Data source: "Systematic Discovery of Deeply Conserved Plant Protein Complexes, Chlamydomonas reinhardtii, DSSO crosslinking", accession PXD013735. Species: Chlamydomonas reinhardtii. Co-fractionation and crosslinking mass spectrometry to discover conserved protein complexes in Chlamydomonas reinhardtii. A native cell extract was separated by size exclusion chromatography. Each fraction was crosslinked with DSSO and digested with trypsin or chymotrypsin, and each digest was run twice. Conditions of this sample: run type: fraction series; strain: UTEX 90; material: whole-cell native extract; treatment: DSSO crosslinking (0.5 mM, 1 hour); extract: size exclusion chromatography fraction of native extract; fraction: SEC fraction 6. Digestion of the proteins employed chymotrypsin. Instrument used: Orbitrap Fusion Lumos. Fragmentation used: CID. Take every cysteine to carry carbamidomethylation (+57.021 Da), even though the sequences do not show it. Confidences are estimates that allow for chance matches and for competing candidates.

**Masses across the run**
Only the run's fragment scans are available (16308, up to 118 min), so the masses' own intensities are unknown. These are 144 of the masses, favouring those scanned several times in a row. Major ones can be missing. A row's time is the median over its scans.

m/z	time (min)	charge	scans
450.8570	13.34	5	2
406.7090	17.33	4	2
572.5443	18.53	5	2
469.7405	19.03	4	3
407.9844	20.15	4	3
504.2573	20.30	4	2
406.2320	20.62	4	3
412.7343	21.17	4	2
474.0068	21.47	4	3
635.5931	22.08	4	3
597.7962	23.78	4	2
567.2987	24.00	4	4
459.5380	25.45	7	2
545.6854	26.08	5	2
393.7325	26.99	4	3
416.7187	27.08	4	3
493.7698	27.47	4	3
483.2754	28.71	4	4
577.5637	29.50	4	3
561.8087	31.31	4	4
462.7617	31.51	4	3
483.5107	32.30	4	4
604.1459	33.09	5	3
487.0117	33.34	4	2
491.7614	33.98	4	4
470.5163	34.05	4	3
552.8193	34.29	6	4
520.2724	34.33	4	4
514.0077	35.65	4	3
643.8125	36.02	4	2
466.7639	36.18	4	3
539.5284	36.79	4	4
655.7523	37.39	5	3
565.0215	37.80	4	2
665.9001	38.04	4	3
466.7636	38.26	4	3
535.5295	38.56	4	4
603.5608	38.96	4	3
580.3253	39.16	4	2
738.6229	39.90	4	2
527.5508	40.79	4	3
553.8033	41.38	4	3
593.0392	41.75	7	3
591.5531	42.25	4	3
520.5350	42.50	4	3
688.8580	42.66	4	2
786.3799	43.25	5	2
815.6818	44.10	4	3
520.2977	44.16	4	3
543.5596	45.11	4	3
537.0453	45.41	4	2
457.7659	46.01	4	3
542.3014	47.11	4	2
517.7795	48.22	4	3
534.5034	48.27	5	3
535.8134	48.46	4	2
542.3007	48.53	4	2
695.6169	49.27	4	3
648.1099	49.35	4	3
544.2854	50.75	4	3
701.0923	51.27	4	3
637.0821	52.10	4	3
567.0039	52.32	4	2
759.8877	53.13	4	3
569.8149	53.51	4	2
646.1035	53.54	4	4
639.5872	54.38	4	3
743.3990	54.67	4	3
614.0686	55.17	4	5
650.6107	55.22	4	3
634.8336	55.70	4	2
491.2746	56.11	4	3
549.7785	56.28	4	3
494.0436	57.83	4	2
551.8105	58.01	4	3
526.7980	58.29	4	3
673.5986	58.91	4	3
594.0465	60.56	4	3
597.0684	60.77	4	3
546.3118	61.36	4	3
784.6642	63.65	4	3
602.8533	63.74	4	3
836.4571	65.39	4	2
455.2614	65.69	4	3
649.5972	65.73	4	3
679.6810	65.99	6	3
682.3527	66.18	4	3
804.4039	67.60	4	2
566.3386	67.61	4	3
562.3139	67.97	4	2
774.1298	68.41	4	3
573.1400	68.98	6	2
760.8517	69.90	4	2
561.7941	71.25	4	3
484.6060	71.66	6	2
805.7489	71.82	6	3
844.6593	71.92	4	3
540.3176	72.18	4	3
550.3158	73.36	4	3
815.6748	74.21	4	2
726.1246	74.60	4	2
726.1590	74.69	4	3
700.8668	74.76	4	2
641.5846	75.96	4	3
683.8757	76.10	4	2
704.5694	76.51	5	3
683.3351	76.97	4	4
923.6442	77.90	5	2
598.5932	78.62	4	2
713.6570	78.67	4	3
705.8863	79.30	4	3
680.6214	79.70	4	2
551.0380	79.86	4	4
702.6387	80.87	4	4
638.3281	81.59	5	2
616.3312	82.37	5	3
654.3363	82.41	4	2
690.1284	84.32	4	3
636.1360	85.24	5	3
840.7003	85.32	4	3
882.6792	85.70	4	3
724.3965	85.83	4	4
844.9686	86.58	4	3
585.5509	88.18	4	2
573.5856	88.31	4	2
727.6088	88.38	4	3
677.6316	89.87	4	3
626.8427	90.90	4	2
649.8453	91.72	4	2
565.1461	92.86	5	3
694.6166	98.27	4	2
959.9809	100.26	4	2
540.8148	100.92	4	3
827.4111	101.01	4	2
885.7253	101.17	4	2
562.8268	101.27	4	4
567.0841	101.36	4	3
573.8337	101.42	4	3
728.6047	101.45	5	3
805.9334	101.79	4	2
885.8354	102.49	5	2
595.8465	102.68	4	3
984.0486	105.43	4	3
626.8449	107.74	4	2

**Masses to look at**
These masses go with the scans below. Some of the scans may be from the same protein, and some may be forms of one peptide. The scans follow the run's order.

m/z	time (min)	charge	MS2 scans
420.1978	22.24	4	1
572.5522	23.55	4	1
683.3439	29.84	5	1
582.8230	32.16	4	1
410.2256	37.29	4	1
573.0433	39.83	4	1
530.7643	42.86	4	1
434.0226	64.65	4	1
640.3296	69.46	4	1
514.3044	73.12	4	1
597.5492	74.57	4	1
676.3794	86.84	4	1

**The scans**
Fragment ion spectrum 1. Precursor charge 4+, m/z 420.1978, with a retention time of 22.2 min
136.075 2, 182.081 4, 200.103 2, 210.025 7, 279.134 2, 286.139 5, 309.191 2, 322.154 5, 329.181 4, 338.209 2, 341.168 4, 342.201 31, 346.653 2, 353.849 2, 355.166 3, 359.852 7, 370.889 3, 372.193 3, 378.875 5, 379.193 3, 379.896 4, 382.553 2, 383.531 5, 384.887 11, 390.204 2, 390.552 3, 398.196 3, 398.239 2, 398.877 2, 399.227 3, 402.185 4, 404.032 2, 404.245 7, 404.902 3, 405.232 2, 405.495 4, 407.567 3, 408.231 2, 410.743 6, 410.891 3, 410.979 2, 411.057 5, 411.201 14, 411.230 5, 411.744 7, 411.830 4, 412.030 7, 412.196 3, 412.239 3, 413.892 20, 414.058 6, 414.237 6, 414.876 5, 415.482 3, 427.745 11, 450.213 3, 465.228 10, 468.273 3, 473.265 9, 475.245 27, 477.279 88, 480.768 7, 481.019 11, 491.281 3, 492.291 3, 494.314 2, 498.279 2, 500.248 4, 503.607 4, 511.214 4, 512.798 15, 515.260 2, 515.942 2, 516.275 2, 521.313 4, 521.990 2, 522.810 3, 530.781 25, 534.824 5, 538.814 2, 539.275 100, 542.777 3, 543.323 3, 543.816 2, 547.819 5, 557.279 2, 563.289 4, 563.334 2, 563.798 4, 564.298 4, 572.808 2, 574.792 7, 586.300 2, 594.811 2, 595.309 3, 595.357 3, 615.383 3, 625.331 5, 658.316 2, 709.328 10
Candidates: {"QGSGTYSEGGPNPGLSGL": "30%"}
Source protein: Protein kinase domain-containing protein (CHLRE_09g390097v5, A0A2K3DE28), if the peptide is right
What each peak is: 136.075 imm(Y), 543.323 y6

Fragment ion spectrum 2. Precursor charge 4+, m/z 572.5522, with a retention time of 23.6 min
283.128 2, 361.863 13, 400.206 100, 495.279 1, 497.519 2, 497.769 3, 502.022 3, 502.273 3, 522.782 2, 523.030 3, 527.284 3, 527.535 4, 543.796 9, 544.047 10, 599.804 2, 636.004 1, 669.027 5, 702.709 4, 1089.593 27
Candidates: {"DGNGRRSARIDPVKPGQTVTY": "90%"}
Source protein: Ferroxidase-like protein (FOX1, Q8LL91)
What each peak is: 283.128 y2, 361.863 b10+++, 400.206 b11+++, 543.796 y20++++, 544.047 y20++++ M+1, 599.804 b11++, 636.004 b18+++, 669.027 b19+++, 702.709 b20+++, 1089.593 y10

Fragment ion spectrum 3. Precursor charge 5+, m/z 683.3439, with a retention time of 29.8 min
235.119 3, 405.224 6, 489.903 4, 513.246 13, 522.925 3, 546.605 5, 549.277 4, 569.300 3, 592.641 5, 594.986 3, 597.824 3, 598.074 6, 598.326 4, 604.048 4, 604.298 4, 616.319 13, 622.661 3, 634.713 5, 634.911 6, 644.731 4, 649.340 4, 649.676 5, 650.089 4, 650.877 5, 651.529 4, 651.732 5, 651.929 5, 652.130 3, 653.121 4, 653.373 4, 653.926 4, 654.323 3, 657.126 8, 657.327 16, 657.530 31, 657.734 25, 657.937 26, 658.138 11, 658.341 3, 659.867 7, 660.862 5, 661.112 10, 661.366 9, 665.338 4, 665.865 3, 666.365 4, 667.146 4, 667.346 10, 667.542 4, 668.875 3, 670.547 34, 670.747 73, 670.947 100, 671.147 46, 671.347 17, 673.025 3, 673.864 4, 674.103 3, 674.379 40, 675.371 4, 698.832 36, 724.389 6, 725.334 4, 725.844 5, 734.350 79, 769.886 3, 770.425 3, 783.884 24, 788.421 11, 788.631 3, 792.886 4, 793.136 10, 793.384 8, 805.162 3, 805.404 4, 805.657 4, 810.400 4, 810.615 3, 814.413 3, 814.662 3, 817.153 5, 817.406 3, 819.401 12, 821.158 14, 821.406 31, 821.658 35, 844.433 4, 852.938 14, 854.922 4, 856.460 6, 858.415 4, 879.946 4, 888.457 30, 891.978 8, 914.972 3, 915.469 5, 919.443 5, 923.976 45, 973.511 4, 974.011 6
Candidates: {"ERSNTPGARGAPSDAVAAEQEKERANRM(ox)ATIL": "90%"}
Source protein: Eukaryotic translation initiation factor 3 subunit A (CHLRE_13g564250v5, A0A2K3CZ51)
What each peak is: 489.903 b15+++, 522.925 b16+++, 546.605 b17+++, 549.277 b11++, 592.641 y15+++, 616.319 y16+++, 649.340 y17+++, 649.676 y17+++ M+1, 659.867 y11++, 670.547 parent-CH4SO^5, 670.747 parent-CH4SO^5 M+1, 670.947 parent-CH4SO^5 M+2, 671.147 parent-CH4SO^5 M+3, 673.025 y18+++, 698.832 b14++, 724.389 y12++, 725.844 b15-NH3++, 734.350 b15++, 783.884 b16++, 788.421 y13++, 810.400 b17-H2O++, 819.401 b17++, 844.433 y14-NH3++, 852.938 y14++, 854.922 b18++, 856.460 y15-CH4SO++, 879.946 y15-NH3++, 888.457 y15++, 891.978 y16-CH4SO++, 914.972 y16-H2O++, 915.469 y16-NH3++, 919.443 b19++, 923.976 y16++, 973.511 y17++, 974.011 y17++ M+1

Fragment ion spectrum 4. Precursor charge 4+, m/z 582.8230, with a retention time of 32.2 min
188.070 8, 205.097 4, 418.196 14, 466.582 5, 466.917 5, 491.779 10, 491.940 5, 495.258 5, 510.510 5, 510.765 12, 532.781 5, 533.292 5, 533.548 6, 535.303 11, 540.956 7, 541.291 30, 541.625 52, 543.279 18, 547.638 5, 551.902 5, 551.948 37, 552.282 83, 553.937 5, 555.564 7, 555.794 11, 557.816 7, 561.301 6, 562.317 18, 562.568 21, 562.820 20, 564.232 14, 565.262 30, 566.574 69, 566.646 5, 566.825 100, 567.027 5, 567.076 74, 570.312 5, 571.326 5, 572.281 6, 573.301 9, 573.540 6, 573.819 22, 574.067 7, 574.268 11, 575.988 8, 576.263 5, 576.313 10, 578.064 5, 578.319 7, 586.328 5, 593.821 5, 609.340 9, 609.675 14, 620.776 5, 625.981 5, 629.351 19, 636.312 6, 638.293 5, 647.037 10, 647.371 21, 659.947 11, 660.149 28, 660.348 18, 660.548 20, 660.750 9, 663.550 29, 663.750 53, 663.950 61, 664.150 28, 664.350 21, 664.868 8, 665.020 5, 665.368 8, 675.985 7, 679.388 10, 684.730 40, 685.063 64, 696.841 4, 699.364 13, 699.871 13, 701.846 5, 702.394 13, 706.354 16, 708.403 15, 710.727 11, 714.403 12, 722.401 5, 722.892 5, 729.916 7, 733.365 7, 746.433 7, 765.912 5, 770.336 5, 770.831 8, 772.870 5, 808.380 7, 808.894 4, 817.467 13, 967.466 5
Candidates: {"M(ox)QLIKQTRGNPNIASRVKAW via the M+1 peak": "75%"}
Source protein: Uncharacterized protein (CHLRE_06g278125v5, A0A2K3DNX1), if the peptide is right
What each peak is: 205.097 y1, 466.582 b12+++, 466.917 b12+++ M+1, 562.317 y10-H2O++, 562.820 y10-NH3++, 566.574 parent-CH4SO++++, 566.646 y15+++, 566.825 parent-CH4SO++++ M+1, 567.076 parent-CH4SO++++ M+2, 571.326 y10++, 578.064 parent-H2O++++, 578.319 parent-NH3++++, 593.821 b10++, 609.340 y16+++, 609.675 y16+++ M+1, 647.037 y17+++, 647.371 y17+++ M+1, 684.730 b18+++, 685.063 b18+++ M+1, 699.364 b12++, 699.871 b12++ M+1, 708.403 b19+++, 746.433 y6, 817.467 y7

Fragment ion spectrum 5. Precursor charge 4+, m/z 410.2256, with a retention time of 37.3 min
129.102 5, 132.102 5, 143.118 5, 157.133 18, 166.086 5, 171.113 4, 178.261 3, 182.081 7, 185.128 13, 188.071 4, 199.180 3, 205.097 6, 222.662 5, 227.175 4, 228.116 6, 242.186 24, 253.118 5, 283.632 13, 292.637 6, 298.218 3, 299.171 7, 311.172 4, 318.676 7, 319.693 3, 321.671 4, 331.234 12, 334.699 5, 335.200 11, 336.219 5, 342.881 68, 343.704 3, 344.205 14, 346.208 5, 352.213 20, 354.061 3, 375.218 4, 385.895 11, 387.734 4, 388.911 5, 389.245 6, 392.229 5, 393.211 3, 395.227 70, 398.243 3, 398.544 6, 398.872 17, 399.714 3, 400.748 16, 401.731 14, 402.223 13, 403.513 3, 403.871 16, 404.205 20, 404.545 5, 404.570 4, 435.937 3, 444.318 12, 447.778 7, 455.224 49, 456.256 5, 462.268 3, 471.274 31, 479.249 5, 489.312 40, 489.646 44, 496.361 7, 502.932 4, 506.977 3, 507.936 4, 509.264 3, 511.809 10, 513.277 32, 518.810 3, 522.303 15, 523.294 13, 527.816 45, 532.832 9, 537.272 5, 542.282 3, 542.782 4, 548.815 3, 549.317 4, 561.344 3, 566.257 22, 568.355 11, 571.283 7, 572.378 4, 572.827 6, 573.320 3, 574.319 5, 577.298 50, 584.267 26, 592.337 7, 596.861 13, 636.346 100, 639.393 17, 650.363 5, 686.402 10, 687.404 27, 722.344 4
Candidates: {"IIKEARETLEGEHL": "90%"}
Source protein: Eukaryotic translation initiation factor 3 subunit A (CHLRE_13g564250v5, A0A2K3CZ51)
What each peak is: 132.102 y1, 199.180 a2, 227.175 b2, 228.116 y4++, 283.632 y5-H2O++, 292.637 y5++, 352.213 b9+++, 395.227 b10+++, 455.224 y4, 462.268 b8-H2O++, 471.274 b8++, 502.932 b13+++, 518.810 b9-H2O++, 527.816 b9++, 566.257 y5-H2O, 584.267 y5, 592.337 b10++

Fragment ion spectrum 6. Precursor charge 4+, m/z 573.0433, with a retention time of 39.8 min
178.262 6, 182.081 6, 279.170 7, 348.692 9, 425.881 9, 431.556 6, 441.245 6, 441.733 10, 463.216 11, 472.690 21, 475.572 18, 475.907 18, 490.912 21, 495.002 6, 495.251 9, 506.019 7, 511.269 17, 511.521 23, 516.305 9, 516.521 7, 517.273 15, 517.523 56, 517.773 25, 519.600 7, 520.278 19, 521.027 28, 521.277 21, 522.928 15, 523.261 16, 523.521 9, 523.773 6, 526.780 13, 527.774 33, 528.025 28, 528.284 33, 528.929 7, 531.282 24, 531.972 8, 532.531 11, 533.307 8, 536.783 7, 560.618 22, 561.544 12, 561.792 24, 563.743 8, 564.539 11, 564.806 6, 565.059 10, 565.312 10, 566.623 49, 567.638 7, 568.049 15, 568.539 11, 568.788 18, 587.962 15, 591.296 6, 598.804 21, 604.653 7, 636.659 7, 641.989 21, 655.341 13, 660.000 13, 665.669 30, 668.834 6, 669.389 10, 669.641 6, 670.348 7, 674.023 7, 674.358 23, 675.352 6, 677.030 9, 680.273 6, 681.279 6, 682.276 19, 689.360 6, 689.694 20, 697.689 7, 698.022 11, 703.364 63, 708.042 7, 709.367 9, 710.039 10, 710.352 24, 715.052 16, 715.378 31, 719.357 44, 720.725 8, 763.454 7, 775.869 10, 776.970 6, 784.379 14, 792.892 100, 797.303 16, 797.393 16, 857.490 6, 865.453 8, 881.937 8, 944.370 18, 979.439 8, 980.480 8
Candidates: {"RENKPAWANNKDGWQKALY": "99%"}
Source protein: Mitochondrial NADH:ubiquinone oxidoreductase 7.5 kDa subunit (CHLRE_10g459750v5, Q6QIV4)
What each peak is: 182.081 y1, 348.692 b6++, 441.733 b7++, 475.572 b12+++, 475.907 b12+++ M+1, 528.284 b4, 568.539 parent-H2O++++, 568.788 parent-NH3++++, 587.962 y15+++, 591.296 b10++, 641.989 b16+++, 655.341 b11++, 665.669 b17+++, 668.834 y11++, 703.364 b18+++, 797.393 y13++, 865.453 y7, 980.480 y8

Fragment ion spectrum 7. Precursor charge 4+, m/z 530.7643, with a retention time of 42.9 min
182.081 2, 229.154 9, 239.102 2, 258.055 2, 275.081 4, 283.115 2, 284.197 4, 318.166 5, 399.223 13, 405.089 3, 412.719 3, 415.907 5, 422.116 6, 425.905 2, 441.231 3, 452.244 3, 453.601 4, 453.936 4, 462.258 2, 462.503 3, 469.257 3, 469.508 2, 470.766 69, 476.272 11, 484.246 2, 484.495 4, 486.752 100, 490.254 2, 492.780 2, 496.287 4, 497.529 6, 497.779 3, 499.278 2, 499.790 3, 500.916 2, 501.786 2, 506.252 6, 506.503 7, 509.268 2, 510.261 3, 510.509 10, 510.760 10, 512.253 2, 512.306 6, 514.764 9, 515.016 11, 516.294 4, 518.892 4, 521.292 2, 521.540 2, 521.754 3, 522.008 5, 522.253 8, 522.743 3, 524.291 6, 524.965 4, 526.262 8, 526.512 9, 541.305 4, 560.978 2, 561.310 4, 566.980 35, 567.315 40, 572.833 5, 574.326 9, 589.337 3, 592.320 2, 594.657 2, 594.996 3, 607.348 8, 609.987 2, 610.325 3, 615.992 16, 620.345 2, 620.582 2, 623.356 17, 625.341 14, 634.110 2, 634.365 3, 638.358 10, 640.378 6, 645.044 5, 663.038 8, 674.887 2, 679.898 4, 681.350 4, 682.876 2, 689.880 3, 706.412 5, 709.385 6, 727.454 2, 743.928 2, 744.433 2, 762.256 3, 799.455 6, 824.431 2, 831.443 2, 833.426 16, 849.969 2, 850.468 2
Candidates: {"CNM(ox)PDGAITIKTGERVRW": "90%"}
Source protein: Ferroxidase-like protein (FOX1, Q8LL91)
What each peak is: 258.055 b2-NH3, 275.081 b2, 405.089 b3-NH3, 415.907 y10+++, 422.116 b3, 452.244 y7++, 453.601 y11+++, 453.936 y11+++ M+1, 496.287 y13+++, 514.764 parent-CH4SO++++, 515.016 parent-CH4SO++++ M+1, 516.294 y8++, 526.262 parent-H2O++++, 526.512 parent-NH3++++, 566.980 y15+++, 567.315 y15+++ M+1, 572.833 y9++, 615.992 y16+++, 623.356 y10++, 679.898 y11++, 706.412 y12-H2O++, 743.928 y13++, 744.433 y13++ M+1, 762.256 b7, 849.969 y15++, 850.468 y15++ M+1

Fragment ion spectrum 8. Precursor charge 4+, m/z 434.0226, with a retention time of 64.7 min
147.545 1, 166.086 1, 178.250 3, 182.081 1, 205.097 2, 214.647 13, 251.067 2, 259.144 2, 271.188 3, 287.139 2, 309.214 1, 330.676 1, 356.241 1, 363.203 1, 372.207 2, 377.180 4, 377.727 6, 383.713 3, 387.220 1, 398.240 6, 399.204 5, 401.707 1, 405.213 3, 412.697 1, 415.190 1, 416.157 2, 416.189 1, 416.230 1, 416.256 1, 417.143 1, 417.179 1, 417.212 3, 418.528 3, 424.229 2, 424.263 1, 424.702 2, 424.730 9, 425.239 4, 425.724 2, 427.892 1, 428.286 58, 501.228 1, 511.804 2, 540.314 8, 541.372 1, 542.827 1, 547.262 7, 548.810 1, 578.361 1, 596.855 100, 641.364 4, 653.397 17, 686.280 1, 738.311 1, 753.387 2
Candidates: {"AVKRIEDPIGLLPAKL": "90%"}
Source protein: Uncharacterized protein (CHLRE_06g278125v5, A0A2K3DNX1)
What each peak is: 214.647 y4++, 271.188 y5++, 356.241 y7++, 398.240 b11+++, 428.286 y4, 511.804 b9++, 540.314 b10++, 541.372 y5, 578.361 parent+++, 596.855 b11++, 653.397 b12++

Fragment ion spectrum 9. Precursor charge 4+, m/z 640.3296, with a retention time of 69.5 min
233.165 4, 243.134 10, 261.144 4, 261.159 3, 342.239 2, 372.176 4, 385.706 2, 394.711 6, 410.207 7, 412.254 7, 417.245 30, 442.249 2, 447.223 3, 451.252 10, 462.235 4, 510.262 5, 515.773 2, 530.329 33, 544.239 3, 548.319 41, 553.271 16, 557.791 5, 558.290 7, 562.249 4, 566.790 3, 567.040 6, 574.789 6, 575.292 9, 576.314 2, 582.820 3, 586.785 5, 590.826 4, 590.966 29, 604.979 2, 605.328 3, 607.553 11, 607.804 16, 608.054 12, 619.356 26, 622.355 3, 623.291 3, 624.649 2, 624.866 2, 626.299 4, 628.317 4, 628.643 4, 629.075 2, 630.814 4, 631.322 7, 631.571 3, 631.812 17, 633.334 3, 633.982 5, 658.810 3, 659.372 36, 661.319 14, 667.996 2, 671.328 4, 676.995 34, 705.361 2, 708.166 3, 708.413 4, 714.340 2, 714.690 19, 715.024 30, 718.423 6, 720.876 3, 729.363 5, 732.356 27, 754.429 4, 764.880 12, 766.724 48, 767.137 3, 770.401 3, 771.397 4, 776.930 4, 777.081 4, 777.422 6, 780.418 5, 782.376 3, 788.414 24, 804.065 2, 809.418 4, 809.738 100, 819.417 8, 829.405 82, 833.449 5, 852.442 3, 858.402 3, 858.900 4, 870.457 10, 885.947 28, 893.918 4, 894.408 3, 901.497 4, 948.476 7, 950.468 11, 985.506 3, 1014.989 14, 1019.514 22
Candidates: {"VEAKSELEGTRADAAELEELREL": "90%"}
Source protein: Uncharacterized protein (CHLRE_06g278125v5, A0A2K3DNX1)
What each peak is: 243.134 y2-H2O, 261.144 y2, 372.176 int. ELE, 385.706 y6-H2O++, 394.711 y6++, 417.245 y3, 442.249 y7-H2O++, 451.252 y7++, 510.262 b15+++, 515.773 y8++, 530.329 y4, 553.271 b16+++, 558.290 y15+++, 590.966 b17+++, 633.982 b18+++, 659.372 y5, 671.328 y12-NH3++, 676.995 b19+++, 714.690 b20+++, 715.024 b20+++ M+1, 729.363 b14++, 764.880 b15++, 766.724 b21+++, 770.401 y6-H2O, 788.414 y6, 809.738 b22+++, 829.405 b16++, 885.947 b17++, 901.497 y7, 950.468 b18++, 1014.989 b19++

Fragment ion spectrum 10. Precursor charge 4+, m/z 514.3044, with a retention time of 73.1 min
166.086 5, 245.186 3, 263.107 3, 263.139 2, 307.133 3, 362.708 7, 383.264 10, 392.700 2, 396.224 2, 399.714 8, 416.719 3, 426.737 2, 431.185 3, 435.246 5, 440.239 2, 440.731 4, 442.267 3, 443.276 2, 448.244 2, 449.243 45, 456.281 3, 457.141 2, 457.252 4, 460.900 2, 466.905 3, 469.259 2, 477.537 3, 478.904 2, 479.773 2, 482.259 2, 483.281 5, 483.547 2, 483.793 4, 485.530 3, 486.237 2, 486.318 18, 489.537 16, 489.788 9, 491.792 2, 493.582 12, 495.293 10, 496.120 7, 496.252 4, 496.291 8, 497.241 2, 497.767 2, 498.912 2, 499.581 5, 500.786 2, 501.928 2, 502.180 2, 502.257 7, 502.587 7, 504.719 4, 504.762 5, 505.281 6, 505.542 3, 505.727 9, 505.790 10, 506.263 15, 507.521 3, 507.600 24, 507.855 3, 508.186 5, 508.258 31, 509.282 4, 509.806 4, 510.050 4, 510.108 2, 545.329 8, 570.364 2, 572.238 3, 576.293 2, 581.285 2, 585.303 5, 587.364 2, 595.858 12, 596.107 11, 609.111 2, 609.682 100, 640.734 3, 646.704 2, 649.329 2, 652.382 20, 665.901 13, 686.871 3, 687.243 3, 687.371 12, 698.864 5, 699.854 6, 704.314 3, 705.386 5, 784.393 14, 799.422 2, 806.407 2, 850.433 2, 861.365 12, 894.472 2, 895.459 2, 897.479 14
Candidates: {"VKGRPADQLATAIARIRAF": "90%"}
Source protein: Uncharacterized protein (CHLRE_06g260850v5, A8HXG8)
What each peak is: 166.086 y1, 362.708 b7++, 426.737 b8++, 483.281 b9++, 489.537 y18++++, 489.788 y18++++ M+1, 509.806 y9++, 510.050 parent-NH3++++, 545.329 y10++, 609.682 y17+++, 652.382 y18+++, 665.901 y12++

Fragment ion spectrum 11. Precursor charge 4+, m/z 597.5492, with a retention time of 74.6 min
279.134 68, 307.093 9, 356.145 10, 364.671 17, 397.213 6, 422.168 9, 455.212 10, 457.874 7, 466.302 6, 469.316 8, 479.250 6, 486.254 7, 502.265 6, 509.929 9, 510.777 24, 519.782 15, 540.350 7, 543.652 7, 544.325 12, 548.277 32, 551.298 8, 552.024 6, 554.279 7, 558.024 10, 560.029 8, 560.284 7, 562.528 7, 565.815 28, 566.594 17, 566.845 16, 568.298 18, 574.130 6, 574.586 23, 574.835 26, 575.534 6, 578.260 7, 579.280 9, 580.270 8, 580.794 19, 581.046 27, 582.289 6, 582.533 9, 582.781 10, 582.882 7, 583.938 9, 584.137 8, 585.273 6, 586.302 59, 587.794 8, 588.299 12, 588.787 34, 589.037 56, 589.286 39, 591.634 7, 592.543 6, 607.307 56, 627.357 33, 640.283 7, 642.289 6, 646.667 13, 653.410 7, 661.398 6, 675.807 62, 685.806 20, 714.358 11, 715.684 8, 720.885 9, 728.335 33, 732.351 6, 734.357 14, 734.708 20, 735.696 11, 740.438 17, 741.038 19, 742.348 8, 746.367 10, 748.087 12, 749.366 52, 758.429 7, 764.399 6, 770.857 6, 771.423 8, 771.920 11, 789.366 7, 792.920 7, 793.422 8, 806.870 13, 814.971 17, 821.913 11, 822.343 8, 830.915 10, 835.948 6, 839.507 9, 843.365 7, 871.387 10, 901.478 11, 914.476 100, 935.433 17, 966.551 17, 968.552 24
Candidates: {"RNM(ox)CHQVNINSLEEVIKHF via the M+3 peak": "65%"}
Source protein: Eukaryotic translation initiation factor 3 subunit A (CHLRE_13g564250v5, A0A2K3CZ51), if the peptide is right
What each peak is: 422.168 b6++, 544.325 y4, 551.298 y9++, 580.794 parent-CH4SO++++, 581.046 parent-CH4SO++++ M+1, 585.273 b9++, 592.543 parent-NH3++++, 642.289 b10++, 685.806 b11++, 742.348 b12++, 771.423 y13++, 771.920 y13++ M+1, 806.870 b13++, 871.387 b14++, 901.478 y7

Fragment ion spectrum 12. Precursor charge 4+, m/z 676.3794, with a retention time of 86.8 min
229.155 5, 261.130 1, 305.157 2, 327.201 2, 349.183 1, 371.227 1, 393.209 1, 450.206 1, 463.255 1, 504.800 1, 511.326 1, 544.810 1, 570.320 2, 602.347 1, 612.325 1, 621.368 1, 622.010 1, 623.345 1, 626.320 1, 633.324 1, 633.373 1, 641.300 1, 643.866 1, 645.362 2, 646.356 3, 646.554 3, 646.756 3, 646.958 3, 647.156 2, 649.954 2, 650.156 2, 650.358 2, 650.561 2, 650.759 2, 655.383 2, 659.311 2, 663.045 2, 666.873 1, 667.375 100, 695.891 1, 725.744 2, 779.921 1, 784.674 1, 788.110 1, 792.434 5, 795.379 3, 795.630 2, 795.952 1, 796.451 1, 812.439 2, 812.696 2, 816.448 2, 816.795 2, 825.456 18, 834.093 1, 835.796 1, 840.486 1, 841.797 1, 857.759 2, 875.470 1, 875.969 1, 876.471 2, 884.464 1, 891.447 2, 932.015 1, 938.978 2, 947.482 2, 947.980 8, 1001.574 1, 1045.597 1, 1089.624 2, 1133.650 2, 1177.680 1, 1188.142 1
Candidates: {"VVAGRGQLVAGPDGSLLPRGVDLM(ox)VPL": "90%"}
Source protein: Ferroxidase-like protein (FOX1, Q8LL91)
What each peak is: 229.155 y2, 327.201 b4, 371.227 int. GSLL, 504.800 b11++, 544.810 b12-NH3++, 792.434 b24+++, 795.952 b17++, 796.451 b17++ M+1, 825.456 b25+++, 876.471 y17++, 1188.142 b24++

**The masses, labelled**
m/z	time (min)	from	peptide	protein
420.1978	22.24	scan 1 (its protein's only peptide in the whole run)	QGSGTYSEGGPNPGLSGL (only a guess)	Protein kinase domain-containing protein (A0A2K3DE28), if the peptide is right (rests on one peptide)
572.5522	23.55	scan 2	DGNGRRSARIDPVKPGQTVTY	FOX1
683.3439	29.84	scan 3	ERSNTPGARGAPSDAVAAEQEKERANRM(ox)ATIL	Eukaryotic translation initiation factor 3 subunit A (A0A2K3CZ51)
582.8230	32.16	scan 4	M(ox)QLIKQTRGNPNIASRVKAW via the M+1 peak (uncertain)	Uncharacterized protein (A0A2K3DNX1), if the peptide is right
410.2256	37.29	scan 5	IIKEARETLEGEHL	Eukaryotic translation initiation factor 3 subunit A (A0A2K3CZ51)
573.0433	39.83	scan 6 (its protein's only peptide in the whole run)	RENKPAWANNKDGWQKALY	Mitochondrial NADH:ubiquinone oxidoreductase 7.5 kDa subunit (Q6QIV4) (rests on one peptide)
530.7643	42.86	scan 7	CNM(ox)PDGAITIKTGERVRW	FOX1
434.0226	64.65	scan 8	AVKRIEDPIGLLPAKL	Uncharacterized protein (A0A2K3DNX1)
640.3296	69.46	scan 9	VEAKSELEGTRADAAELEELREL	Uncharacterized protein (A0A2K3DNX1)
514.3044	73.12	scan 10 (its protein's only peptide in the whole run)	VKGRPADQLATAIARIRAF	Uncharacterized protein (A8HXG8) (rests on one peptide)
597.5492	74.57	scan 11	RNM(ox)CHQVNINSLEEVIKHF via the M+3 peak (uncertain)	Eukaryotic translation initiation factor 3 subunit A (A0A2K3CZ51), if the peptide is right
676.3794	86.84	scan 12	VVAGRGQLVAGPDGSLLPRGVDLM(ox)VPL	FOX1

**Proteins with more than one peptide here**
- Scans 2, 7 and 12: 3 peptides of Ferroxidase-like protein (FOX1, Q8LL91). These scans cover residues 202-222, 323-340 and 974-1000 of its 1142 residues.
- Scans 3 and 5: 2 peptides of Eukaryotic translation initiation factor 3 subunit A (CHLRE_13g564250v5, A0A2K3CZ51). These scans cover residues 337-368 and 565-578 of its 1033 residues. Scan 11 may belong here too.
- Scans 8 and 9: 2 peptides of Uncharacterized protein (CHLRE_06g278125v5, A0A2K3DNX1). These scans cover residues 460-475 and 781-803 of its 1238 residues. Scan 4 may belong here too.